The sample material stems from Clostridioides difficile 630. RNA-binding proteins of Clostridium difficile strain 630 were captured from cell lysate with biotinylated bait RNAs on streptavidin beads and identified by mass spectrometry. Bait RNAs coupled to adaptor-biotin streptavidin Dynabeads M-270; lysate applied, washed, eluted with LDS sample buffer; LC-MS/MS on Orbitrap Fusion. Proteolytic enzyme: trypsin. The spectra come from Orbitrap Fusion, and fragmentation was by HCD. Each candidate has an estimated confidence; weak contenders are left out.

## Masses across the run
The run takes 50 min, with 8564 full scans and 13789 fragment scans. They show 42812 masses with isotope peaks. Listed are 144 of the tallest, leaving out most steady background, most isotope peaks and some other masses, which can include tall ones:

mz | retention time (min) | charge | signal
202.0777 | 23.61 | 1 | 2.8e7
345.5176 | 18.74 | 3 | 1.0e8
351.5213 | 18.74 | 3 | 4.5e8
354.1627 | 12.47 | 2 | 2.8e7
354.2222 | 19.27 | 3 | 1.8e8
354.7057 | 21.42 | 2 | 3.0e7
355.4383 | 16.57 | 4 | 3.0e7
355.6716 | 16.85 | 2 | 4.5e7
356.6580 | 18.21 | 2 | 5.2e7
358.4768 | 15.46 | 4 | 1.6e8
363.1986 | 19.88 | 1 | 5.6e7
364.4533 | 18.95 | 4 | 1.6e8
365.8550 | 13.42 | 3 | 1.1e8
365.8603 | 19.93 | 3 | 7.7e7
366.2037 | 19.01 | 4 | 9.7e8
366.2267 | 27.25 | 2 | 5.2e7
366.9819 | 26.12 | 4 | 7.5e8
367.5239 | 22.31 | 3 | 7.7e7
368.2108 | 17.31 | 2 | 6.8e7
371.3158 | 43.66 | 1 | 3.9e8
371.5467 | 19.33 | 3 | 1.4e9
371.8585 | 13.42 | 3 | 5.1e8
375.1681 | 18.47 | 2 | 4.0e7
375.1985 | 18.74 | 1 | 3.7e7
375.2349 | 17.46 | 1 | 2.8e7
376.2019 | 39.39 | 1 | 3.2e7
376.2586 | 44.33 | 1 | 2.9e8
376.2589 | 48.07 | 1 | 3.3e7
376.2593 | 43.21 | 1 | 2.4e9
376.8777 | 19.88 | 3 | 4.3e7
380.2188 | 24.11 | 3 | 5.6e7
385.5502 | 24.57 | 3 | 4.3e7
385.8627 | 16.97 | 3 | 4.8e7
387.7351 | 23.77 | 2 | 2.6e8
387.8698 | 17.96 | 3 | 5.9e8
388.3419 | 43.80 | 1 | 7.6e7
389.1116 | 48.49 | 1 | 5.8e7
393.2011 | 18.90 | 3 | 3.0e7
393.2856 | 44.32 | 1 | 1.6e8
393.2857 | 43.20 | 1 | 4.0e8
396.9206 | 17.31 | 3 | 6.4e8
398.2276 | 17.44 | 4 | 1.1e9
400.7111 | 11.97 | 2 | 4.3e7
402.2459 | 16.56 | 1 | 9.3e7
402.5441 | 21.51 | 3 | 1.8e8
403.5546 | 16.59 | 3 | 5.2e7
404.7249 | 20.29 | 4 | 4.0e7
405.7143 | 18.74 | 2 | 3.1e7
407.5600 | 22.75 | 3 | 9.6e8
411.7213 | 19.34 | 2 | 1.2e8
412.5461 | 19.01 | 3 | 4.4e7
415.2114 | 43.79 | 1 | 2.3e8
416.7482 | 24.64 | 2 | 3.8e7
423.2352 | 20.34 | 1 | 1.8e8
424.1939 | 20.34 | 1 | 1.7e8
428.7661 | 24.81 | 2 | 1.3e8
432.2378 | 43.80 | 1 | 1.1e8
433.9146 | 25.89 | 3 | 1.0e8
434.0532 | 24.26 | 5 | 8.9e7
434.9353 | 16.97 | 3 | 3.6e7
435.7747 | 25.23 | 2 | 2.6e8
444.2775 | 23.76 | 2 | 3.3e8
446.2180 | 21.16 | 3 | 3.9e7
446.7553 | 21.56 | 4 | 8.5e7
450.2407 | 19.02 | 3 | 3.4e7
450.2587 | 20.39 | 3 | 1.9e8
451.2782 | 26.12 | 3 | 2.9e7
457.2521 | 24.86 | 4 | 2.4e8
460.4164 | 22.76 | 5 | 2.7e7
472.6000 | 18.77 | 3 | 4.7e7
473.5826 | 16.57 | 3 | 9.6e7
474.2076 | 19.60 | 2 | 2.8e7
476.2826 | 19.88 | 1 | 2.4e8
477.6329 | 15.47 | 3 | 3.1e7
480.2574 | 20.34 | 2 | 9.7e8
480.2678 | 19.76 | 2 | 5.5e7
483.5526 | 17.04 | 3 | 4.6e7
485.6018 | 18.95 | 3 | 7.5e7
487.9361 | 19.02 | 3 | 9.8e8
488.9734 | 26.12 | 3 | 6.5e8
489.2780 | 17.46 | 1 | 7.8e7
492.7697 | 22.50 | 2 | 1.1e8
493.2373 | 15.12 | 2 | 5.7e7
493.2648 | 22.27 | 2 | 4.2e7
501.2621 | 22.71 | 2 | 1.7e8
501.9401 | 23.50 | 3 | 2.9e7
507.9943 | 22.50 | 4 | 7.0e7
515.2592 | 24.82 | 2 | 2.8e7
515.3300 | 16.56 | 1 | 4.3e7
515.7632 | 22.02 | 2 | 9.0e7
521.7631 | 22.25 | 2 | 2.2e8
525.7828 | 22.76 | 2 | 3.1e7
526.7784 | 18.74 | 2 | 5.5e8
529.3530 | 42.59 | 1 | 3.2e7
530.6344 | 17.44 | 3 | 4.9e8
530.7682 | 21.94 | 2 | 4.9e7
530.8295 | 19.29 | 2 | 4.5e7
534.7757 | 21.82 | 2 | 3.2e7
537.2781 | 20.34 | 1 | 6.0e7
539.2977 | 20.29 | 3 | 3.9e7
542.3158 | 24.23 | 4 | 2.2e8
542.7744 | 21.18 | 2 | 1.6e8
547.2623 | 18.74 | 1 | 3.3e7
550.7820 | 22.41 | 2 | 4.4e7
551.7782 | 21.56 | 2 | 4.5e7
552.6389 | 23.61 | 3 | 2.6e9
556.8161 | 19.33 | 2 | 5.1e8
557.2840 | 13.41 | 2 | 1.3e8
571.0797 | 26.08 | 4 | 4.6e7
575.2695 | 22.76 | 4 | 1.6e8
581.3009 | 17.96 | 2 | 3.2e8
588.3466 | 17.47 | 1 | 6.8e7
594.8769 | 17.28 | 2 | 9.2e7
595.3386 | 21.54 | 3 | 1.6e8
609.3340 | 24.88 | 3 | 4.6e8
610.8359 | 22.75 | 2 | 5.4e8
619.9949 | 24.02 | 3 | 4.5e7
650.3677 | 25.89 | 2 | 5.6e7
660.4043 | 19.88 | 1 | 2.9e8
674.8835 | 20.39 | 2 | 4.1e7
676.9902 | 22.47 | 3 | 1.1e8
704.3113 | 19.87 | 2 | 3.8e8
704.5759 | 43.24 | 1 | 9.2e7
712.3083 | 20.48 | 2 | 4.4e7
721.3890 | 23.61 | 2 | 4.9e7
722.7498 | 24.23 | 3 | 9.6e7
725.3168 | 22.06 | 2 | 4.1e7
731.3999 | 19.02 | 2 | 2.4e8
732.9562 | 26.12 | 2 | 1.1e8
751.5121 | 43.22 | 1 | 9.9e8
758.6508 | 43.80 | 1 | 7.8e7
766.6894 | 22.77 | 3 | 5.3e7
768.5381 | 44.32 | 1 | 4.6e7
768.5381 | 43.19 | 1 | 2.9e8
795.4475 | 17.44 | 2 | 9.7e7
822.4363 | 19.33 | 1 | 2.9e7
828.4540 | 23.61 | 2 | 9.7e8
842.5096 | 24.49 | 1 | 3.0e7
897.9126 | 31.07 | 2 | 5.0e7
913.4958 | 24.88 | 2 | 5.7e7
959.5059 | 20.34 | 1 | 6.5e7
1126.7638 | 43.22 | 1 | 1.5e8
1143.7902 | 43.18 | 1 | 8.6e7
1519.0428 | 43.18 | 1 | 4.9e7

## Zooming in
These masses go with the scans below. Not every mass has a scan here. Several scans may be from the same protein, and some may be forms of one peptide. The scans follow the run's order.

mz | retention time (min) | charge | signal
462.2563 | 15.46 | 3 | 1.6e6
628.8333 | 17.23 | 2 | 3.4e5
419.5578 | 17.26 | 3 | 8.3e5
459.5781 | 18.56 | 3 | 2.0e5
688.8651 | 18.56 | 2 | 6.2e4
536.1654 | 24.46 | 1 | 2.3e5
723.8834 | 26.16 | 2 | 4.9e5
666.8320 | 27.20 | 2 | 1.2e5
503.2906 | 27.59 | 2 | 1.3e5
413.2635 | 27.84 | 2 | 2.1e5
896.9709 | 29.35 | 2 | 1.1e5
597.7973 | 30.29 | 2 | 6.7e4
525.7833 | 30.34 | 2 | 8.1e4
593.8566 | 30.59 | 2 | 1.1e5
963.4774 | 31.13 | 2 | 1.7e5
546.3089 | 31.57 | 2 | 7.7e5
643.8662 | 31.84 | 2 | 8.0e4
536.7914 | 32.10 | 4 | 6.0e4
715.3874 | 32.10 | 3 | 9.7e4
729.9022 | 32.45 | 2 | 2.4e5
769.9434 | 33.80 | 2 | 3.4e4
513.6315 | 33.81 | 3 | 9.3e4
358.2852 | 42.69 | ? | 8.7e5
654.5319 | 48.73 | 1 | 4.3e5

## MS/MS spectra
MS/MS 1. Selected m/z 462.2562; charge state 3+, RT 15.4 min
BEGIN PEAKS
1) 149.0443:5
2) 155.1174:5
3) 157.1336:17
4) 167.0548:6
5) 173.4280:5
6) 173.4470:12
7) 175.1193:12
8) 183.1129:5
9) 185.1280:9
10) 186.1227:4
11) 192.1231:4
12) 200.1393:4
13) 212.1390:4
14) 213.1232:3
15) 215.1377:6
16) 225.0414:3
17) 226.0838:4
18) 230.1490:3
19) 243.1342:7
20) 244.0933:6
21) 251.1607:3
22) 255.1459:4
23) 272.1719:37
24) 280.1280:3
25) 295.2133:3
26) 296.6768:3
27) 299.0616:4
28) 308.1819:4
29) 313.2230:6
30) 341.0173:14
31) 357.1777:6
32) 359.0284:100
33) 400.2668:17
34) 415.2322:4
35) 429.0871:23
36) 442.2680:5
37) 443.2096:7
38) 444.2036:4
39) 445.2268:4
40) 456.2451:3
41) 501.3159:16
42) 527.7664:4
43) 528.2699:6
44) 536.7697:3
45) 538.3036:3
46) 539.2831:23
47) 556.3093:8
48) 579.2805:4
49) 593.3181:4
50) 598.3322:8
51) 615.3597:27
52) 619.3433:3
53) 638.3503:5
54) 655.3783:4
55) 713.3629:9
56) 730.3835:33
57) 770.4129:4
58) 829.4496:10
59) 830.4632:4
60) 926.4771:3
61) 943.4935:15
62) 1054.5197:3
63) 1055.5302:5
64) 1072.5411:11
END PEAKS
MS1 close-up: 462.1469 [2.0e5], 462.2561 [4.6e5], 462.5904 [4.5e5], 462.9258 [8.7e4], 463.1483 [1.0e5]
Shortlist: {"KAIENVDNTKPR": "99%"}
From: Methionine synthase (CD630_35960, Q181J6)
Ions assigned: 157.1336 (internal AI-CO), 175.1193 (y1), 183.1129 (b2-NH3), 185.1280 (internal AI), 192.1231 (y3-NH3²⁺), 200.1393 (b2), 212.1390 (internal TK-H2O), 213.1232 (b4-NH3²⁺), 215.1377 (internal IE-CO), 226.0838 (internal EN-H2O), 230.1490 (internal TK), 243.1342 (internal IE), 244.0933 (internal EN), 251.1607 (y4²⁺), 255.1459 (y2-NH3), 272.1719 (y2), 295.2133 (b3-H2O), 308.1819 (y5²⁺), 313.2230 (b3), 357.1777 (y6-NH3²⁺), 400.2668 (y3), 415.2322 (y7²⁺), 442.2680 (b4), 456.2451 (internal IENV), 501.3159 (y4), 527.7664 (y9-H2O²⁺), 536.7697 (y9²⁺), 538.3036 (b5-H2O), 539.2831 (b5-NH3), 556.3093 (b5), 593.3181 (y10²⁺), 598.3322 (y5-NH3), 615.3597 (y5), 638.3503 (b6-NH3), 655.3783 (b6), 713.3629 (y6-NH3), 730.3835 (y6), 770.4129 (b7), 829.4496 (y7), 926.4771 (y8-NH3), 943.4935 (y8), 1054.5197 (y9-H2O), 1072.5411 (y9)

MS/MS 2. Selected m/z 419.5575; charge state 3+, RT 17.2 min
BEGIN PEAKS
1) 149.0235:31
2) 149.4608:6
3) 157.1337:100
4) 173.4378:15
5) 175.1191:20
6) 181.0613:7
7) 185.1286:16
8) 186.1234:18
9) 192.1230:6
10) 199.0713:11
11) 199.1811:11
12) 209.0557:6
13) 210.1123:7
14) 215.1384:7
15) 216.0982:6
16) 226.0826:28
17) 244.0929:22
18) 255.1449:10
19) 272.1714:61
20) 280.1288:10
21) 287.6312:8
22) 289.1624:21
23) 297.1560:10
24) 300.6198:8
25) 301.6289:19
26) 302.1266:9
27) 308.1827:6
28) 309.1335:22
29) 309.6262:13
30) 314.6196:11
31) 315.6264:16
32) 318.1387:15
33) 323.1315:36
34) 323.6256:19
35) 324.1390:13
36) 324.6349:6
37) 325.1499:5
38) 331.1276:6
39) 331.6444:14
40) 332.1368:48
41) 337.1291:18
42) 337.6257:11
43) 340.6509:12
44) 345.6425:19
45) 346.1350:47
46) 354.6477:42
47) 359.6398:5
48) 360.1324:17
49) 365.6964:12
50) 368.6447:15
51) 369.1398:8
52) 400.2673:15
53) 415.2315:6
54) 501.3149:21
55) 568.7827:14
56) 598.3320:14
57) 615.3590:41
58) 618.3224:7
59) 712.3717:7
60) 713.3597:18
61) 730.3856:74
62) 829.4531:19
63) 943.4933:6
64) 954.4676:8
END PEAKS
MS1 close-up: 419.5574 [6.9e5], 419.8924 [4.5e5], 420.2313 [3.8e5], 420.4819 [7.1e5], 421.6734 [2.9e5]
Against scan 1, this peptide measures about 128.10 Da lighter. The peaks in common include scan 1's y3, y4, y5, y5²⁺, y6, y7, y7²⁺ and y8. Shifted by that mass: scan 1's b3 to 185.1286 (b2 here).
Shortlist: {"AIENVDNTKPR": "99%"}
From: Methionine synthase (CD630_35960, Q181J6)
Ions assigned: 157.1337 (a2), 175.1191 (y1), 185.1286 (b2), 192.1230 (y3-NH3²⁺), 255.1449 (y2-NH3), 272.1714 (y2), 308.1827 (y5²⁺), 331.1276 (internal DNT), 365.6964 (y6²⁺), 400.2673 (y3), 415.2315 (y7²⁺), 501.3149 (y4), 598.3320 (y5-NH3), 615.3590 (y5), 712.3717 (y6-H2O), 713.3597 (y6-NH3), 730.3856 (y6), 829.4531 (y7), 943.4933 (y8)

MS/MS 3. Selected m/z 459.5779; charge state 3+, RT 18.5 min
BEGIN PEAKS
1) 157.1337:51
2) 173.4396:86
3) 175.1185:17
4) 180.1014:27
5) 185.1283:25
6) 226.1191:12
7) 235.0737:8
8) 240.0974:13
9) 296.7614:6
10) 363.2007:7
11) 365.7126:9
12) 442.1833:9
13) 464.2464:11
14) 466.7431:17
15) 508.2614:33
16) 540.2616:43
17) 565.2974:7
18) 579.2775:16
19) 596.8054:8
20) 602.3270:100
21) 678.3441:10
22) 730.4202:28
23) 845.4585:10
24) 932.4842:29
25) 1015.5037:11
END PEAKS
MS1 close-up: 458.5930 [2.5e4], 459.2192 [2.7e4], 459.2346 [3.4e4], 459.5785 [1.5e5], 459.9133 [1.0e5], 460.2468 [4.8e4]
Shortlist: {"IAIM[+15.9949]SDKPQTTR": "99%"}
From: GTPase Era (era, Q182C3)
Ions assigned: 157.1337 (a2), 175.1185 (y1), 185.1283 (b2), 226.1191 (internal PQ), 235.0737 (internal M[+15.9949]S), 365.7126 (y6²⁺), 466.7431 (y8²⁺), 508.2614 (y9-CH4SO²⁺), 540.2616 (y9²⁺), 596.8054 (y10²⁺), 602.3270 (y5), 730.4202 (y6), 845.4585 (y7), 932.4842 (y8)

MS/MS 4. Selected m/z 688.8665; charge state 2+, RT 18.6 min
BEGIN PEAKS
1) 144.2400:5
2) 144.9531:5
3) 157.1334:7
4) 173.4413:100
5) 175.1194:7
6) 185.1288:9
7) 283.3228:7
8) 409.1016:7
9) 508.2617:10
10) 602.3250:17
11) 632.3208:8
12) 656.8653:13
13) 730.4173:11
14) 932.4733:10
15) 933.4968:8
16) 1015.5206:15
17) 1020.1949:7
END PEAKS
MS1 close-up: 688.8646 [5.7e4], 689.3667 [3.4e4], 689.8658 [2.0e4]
The same neutral mass as scan 3, at another charge and at about the same time. Shared peaks include scan 3's b2, y1, y5, y6 and y8.
Shortlist: {"IAIM[+15.9949]SDKPQTTR": "99%"}
From: GTPase Era (era, Q182C3)
Ions assigned: 157.1334 (a2), 175.1194 (y1), 185.1288 (b2), 602.3250 (y5), 632.3208 (y11²⁺), 656.8653 (precursor-CH4SO²⁺), 730.4173 (y6), 932.4733 (y8), 1015.5206 (y9-CH4SO)

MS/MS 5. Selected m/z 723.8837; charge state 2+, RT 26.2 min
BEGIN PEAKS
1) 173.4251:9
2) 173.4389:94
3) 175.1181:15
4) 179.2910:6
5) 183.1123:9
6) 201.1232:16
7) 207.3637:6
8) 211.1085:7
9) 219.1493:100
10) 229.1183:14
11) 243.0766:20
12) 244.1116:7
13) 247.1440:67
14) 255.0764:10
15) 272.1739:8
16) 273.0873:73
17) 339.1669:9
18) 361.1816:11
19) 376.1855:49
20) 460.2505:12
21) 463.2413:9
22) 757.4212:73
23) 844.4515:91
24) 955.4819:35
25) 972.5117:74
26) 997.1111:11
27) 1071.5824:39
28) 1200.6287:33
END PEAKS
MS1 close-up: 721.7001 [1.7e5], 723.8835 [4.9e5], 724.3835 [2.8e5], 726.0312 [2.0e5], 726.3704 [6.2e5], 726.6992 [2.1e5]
Shortlist: {"FVEVQSPTVVGER": "99%"}
From: Methionine synthase (CD630_35960, Q181J6)
Ions assigned: 175.1181 (y1), 183.1123 (internal TV-H2O), 201.1232 (internal TV), 211.1085 (internal VE-H2O), 219.1493 (a2), 229.1183 (internal VE), 247.1440 (b2), 361.1816 (y3), 376.1855 (b3), 460.2505 (y4), 757.4212 (y7), 844.4515 (y8), 955.4819 (y9-NH3), 972.5117 (y9), 1071.5824 (y10), 1200.6287 (y11)

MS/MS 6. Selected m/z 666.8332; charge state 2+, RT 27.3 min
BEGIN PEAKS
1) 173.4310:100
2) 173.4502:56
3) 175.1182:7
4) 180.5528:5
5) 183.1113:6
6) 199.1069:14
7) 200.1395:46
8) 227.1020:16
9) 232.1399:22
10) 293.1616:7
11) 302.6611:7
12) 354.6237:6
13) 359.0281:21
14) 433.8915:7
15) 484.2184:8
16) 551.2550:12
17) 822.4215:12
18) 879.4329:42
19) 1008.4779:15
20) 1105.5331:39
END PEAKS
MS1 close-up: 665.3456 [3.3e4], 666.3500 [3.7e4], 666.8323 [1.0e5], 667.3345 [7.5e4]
Shortlist: {"NIPEGGTLGFDGR": "99%"}
From: Peptidase, M24 family (CD630_22610, Q185D0)
Ions assigned: 175.1182 (y1), 199.1069 (internal PE-CO), 200.1395 (a2), 227.1020 (internal PE), 232.1399 (y2), 551.2550 (y5), 822.4215 (y8), 879.4329 (y9), 1008.4779 (y10), 1105.5331 (y11)

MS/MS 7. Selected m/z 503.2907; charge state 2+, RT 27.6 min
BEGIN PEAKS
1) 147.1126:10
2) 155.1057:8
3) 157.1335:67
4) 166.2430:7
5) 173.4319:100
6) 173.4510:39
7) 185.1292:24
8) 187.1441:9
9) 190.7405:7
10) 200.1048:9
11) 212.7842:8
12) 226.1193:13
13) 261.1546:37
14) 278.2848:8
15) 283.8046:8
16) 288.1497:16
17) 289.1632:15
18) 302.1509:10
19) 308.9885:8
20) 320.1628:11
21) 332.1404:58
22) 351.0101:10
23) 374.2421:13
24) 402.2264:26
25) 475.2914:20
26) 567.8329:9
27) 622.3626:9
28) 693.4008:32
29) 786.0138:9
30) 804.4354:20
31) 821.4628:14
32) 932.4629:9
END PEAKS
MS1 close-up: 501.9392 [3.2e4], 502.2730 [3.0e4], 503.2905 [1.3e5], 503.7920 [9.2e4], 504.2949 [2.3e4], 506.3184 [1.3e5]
Shortlist: {"ALQAFTLNK": "99%"}
From: Glycoside hydrolase, family 4 (CD630_25090, Q182J3)
Ions assigned: 147.1126 (y1), 157.1335 (a2), 185.1292 (b2), 200.1048 (internal QA), 261.1546 (y2), 302.1509 (internal AFT-H2O), 320.1628 (internal AFT), 374.2421 (y3), 402.2264 (y7-H2O²⁺), 475.2914 (y4), 622.3626 (y5), 693.4008 (y6), 804.4354 (y7-NH3), 821.4628 (y7)

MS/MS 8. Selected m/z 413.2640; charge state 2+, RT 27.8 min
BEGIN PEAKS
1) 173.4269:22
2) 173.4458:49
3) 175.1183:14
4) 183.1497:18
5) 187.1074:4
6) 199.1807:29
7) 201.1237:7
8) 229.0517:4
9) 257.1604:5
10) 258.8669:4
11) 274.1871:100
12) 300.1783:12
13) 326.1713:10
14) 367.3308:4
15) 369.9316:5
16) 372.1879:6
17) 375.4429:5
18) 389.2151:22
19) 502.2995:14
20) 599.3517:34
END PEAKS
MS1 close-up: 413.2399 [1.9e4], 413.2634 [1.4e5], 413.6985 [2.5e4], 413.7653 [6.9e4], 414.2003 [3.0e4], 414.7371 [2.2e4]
Shortlist: {"IIPIDVR": "99%"}
From: Transcriptional regulator, sigma-54 dependent (CD630_27000, Q183D3)
Ions assigned: 175.1183 (y1), 199.1807 (a2), 257.1604 (y2-NH3), 274.1871 (y2), 300.1783 (y5²⁺), 326.1713 (internal PID), 372.1879 (y3-NH3), 389.2151 (y3), 502.2995 (y4), 599.3517 (y5)

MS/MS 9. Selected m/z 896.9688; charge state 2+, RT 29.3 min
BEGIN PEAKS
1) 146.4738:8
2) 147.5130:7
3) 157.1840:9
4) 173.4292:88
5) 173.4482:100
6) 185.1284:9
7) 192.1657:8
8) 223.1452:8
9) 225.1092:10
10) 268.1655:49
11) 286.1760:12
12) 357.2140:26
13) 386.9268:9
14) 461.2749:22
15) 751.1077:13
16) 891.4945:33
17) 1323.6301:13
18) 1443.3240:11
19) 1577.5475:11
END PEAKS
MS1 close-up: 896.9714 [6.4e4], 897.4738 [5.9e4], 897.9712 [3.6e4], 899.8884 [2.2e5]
Shortlist: {"ATLALSDETPGYIVNTK": "90%"}
From: Cell surface protein putative penicillin-binding protein cwp20 (cwp20, Q18BY9)
Ions assigned: 268.1655 (b3-H2O), 286.1760 (b3), 357.2140 (b4), 461.2749 (y4), 891.4945 (y8)

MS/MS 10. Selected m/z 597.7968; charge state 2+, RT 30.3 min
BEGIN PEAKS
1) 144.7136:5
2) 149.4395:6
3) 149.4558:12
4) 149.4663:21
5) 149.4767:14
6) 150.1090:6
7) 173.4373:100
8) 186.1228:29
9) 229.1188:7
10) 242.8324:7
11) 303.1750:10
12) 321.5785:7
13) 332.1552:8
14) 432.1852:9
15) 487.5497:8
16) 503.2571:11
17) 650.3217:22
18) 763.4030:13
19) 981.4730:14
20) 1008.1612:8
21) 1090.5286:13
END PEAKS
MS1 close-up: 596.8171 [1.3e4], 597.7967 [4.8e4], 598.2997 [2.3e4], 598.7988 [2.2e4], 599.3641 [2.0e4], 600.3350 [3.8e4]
Shortlist: not identified

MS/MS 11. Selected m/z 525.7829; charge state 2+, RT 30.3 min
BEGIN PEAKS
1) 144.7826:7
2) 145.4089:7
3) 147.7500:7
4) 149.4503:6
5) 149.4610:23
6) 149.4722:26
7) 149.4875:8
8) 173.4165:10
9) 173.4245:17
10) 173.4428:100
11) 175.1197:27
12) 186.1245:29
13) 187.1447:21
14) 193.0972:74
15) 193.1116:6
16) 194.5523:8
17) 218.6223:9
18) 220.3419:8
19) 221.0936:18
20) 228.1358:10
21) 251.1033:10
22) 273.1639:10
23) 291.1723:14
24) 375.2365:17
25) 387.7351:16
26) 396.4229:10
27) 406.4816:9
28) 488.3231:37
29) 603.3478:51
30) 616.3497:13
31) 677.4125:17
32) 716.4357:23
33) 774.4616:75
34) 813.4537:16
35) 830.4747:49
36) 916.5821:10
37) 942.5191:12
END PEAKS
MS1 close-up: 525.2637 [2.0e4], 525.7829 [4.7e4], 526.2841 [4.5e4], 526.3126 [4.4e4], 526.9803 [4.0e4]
Shortlist: {"GYNLDILSR": "99%"}
From: Peptidase, M24 family (CD630_22610, Q185D0)
Ions assigned: 175.1197 (y1), 193.0972 (a2), 221.0936 (b2), 375.2365 (y3), 488.3231 (y4), 603.3478 (y5), 716.4357 (y6), 813.4537 (y7-NH3), 830.4747 (y7)

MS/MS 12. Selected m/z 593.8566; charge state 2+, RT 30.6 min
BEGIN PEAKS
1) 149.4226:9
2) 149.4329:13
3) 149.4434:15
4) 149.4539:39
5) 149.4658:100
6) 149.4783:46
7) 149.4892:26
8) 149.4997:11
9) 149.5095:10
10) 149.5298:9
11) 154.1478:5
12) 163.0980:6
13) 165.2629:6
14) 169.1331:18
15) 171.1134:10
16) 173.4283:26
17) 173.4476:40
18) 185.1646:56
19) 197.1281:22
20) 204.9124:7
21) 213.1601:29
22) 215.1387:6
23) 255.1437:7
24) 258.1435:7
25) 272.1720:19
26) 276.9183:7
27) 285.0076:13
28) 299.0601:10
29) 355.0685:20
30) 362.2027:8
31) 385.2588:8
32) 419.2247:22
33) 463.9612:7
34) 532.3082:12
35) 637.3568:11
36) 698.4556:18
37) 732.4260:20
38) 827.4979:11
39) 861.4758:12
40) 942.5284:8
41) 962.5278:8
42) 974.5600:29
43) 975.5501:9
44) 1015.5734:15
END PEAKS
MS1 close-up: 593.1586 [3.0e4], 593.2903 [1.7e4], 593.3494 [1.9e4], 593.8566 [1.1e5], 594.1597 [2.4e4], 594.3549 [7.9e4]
Shortlist: {"IVIESLIGSQK": "99%"}
From: Ribonuclease G (RNase G) (Cytoplasmic axial filament protein) (rng, Q18B21)
Ions assigned: 185.1646 (a2), 213.1601 (b2), 258.1435 (y2-NH3), 362.2027 (y3), 419.2247 (y4), 532.3082 (y5), 732.4260 (y7), 861.4758 (y8), 974.5600 (y9)

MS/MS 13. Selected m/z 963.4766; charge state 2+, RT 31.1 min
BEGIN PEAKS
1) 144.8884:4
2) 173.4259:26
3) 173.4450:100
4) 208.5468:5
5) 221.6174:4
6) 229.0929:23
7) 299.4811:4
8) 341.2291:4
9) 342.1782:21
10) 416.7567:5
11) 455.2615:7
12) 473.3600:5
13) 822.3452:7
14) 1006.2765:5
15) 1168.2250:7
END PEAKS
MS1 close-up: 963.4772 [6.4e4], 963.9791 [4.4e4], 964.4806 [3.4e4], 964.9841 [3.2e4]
Shortlist: {"NNILIFDGAM[+15.9949]GTM[+15.9949]LQQK": "60%", "another sequence or form": "40%"}
From: Methionine synthase (CD630_35960, Q181J6), if the peptide is right
Ions assigned: 229.0929 (b2), 342.1782 (b3), 455.2615 (b4)

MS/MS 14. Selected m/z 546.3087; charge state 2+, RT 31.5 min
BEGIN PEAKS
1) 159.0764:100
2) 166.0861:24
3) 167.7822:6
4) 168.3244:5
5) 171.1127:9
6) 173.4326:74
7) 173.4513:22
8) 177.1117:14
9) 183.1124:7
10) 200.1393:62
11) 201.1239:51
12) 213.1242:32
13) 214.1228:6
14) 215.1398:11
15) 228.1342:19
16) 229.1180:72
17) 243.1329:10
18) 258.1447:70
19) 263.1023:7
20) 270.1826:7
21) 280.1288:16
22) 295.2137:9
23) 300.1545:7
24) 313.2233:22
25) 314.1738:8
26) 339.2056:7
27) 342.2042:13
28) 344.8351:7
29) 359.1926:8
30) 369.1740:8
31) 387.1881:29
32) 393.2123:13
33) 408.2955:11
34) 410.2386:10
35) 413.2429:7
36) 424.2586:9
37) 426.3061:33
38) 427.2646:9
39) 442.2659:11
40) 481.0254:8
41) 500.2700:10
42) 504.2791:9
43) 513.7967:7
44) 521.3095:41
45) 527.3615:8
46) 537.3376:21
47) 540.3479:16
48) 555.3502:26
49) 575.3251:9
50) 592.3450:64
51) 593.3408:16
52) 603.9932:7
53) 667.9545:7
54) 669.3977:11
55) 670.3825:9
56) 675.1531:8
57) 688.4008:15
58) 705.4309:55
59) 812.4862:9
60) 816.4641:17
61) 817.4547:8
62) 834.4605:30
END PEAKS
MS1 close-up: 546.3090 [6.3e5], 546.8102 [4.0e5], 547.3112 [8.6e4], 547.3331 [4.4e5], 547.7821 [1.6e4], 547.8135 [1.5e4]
Shortlist: {"SAVEIAKLNF": "99%"}
From: Methionine synthase (CD630_35960, Q181J6)
Ions assigned: 159.0764 (b2), 166.0861 (y1), 171.1127 (internal AV), 200.1393 (internal AK), 201.1239 (internal VE-CO), 215.1398 (internal EI-CO), 228.1342 (internal LN), 229.1180 (internal VE), 243.1329 (internal EI), 258.1447 (b3), 263.1023 (y2-NH3), 280.1288 (y2), 300.1545 (internal AVE), 313.2233 (internal IAK), 342.2042 (internal VEI), 359.1926 (a4), 369.1740 (b4-H2O), 387.1881 (b4), 393.2123 (y3), 426.3061 (internal IAKL), 427.2646 (internal AKLN), 442.2659 (internal EIAK), 500.2700 (b5), 504.2791 (y4-NH3), 521.3095 (y4), 592.3450 (y5), 688.4008 (y6-NH3), 705.4309 (y6), 812.4862 (b8), 816.4641 (y7-H2O)

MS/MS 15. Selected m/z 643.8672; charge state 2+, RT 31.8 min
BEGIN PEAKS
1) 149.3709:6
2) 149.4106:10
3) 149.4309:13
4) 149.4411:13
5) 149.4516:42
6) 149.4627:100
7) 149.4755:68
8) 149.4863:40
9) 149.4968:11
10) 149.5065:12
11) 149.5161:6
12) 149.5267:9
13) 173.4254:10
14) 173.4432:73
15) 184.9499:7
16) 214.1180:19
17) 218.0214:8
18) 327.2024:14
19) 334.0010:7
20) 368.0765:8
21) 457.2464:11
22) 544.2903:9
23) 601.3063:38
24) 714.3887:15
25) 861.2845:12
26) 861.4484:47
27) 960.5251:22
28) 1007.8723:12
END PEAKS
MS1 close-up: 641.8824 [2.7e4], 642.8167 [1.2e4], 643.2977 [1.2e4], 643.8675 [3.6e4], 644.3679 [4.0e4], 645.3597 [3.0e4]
Shortlist: {"GGVIVFLGSPNAR": "99%"}
From: Cell surface protein putative penicillin-binding protein cwp20 (cwp20, Q18BY9)
Ions assigned: 214.1180 (b3), 327.2024 (b4), 457.2464 (y4), 544.2903 (y5), 601.3063 (y6), 714.3887 (y7), 861.4484 (y8), 960.5251 (y9)

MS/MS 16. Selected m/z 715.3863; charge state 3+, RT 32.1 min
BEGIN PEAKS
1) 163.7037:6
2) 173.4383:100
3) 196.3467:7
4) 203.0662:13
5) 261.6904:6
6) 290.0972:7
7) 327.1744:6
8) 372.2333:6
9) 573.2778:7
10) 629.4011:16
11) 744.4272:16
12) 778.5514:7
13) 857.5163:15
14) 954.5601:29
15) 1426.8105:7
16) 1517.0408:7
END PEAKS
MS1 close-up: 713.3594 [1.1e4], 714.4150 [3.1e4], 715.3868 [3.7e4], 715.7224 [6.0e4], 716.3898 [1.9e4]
Shortlist: {"SDSSTKIDKDLPLDILVER": "90%"}
From: Methionine synthase (CD630_35960, Q181J6)
Ions assigned: 203.0662 (b2), 290.0972 (b3), 629.4011 (y5), 744.4272 (y6), 857.5163 (y7), 954.5601 (y8)

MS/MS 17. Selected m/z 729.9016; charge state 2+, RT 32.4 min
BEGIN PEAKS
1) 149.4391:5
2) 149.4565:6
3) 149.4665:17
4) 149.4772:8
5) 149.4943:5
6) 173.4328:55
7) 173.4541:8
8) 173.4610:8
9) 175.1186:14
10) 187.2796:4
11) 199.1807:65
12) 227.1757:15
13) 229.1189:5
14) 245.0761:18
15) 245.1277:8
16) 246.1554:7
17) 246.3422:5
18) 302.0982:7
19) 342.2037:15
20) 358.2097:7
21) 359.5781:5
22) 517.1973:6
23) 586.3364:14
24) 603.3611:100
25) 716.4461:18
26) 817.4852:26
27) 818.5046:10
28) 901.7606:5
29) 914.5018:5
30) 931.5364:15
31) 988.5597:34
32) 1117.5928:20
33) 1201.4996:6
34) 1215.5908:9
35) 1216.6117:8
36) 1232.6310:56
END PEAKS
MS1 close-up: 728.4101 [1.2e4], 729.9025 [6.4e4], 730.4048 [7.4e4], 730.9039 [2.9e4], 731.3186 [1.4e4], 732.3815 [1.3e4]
Shortlist: {"LIDEGNTIPFIAR": "99%"}
From: S1 RNA-binding domain-containing protein (CD630_01450, Q18CN4)
Ions assigned: 175.1186 (y1), 199.1807 (a2), 227.1757 (b2), 229.1189 (internal ID), 245.0761 (internal DE), 245.1277 (internal PF), 246.1554 (y2), 302.0982 (internal DEG), 342.2037 (b3), 358.2097 (internal IPF), 586.3364 (y5-NH3), 603.3611 (y5), 716.4461 (y6), 817.4852 (y7), 914.5018 (y8-NH3), 931.5364 (y8), 988.5597 (y9), 1117.5928 (y10), 1215.5908 (y11-NH3), 1232.6310 (y11)

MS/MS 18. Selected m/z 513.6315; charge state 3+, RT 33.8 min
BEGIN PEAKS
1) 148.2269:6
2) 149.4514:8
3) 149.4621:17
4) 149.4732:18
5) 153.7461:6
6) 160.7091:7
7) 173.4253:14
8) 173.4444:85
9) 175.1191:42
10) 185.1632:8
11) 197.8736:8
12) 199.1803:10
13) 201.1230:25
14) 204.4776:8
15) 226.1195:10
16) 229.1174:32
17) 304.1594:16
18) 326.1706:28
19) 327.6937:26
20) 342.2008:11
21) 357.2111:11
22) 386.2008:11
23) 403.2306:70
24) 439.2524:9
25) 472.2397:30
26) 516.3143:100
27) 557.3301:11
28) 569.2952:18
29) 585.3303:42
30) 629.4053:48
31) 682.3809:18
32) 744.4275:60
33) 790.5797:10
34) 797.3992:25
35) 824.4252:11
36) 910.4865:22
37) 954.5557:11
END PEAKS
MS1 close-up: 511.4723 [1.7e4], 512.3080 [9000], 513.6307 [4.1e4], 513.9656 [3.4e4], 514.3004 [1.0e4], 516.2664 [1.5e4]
Relative to scan 16, the neutral mass is about 605.26 Da lighter. The peaks in common include scan 16's y5, y6 and y8.
Shortlist: {"IDKDLPLDILVER": "99%"}
From: Methionine synthase (CD630_35960, Q181J6)
Ions assigned: 175.1191 (y1), 201.1230 (a2), 229.1174 (b2), 304.1594 (y2), 326.1706 (internal DLP), 342.2008 (internal LDI), 357.2111 (b3), 386.2008 (y3-NH3), 403.2306 (y3), 439.2524 (internal DLPL), 472.2397 (b4), 516.3143 (y4), 557.3301 (a5), 585.3303 (b5), 629.4053 (y5), 682.3809 (b6), 744.4275 (y6), 910.4865 (b8), 954.5557 (y8)

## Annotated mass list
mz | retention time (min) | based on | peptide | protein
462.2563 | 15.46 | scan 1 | KAIENVDNTKPR | Methionine synthase (Q181J6)
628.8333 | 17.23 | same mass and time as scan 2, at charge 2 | AIENVDNTKPR | Methionine synthase (Q181J6)
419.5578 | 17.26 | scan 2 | AIENVDNTKPR | Methionine synthase (Q181J6)
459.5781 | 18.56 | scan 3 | IAIM[+15.9949]SDKPQTTR | era
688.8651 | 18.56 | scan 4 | IAIM[+15.9949]SDKPQTTR | era
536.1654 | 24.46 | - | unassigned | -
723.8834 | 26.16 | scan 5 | FVEVQSPTVVGER | Methionine synthase (Q181J6)
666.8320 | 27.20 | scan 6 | NIPEGGTLGFDGR | Peptidase, M24 family (Q185D0)
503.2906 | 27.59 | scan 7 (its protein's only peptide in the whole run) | ALQAFTLNK | Glycoside hydrolase, family 4 (Q182J3) (rests on one peptide)
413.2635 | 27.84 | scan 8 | IIPIDVR | Transcriptional regulator, sigma-54 dependent (Q183D3)
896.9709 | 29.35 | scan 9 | ATLALSDETPGYIVNTK | cwp20
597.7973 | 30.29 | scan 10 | unassigned | -
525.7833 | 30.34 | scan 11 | GYNLDILSR | Peptidase, M24 family (Q185D0)
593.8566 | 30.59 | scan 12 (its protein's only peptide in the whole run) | IVIESLIGSQK | rng (rests on one peptide)
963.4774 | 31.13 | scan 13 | NNILIFDGAM[+15.9949]GTM[+15.9949]LQQK (uncertain) | Methionine synthase (Q181J6), if the peptide is right
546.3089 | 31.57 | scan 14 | SAVEIAKLNF | Methionine synthase (Q181J6)
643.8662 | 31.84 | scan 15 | GGVIVFLGSPNAR | cwp20
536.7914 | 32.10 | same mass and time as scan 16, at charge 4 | SDSSTKIDKDLPLDILVER | Methionine synthase (Q181J6)
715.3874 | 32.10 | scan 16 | SDSSTKIDKDLPLDILVER | Methionine synthase (Q181J6)
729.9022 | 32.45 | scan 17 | LIDEGNTIPFIAR | S1 RNA-binding domain-containing protein (Q18CN4)
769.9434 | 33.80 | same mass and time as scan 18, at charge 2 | IDKDLPLDILVER | Methionine synthase (Q181J6)
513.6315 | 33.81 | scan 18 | IDKDLPLDILVER | Methionine synthase (Q181J6)
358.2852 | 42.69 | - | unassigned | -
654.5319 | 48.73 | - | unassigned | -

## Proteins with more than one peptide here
- Scans 1, 2, 5, 14, 16 and 18: 6 peptides of Methionine synthase (CD630_35960, Q181J6). These scans cover residues 90-101, 309-321, 580-598 and 784-793 of its 793 residues. Scan 13 may belong here too.
- Scans 6 and 11: 2 peptides of Peptidase, M24 family (CD630_22610, Q185D0). These scans cover residues 103-115 and 446-454 of its 597 residues.
- Scans 9 and 15: 2 peptides of Cell surface protein putative penicillin-binding protein cwp20 (cwp20, Q18BY9). These scans cover residues 560-576 and 693-705 of its 1007 residues.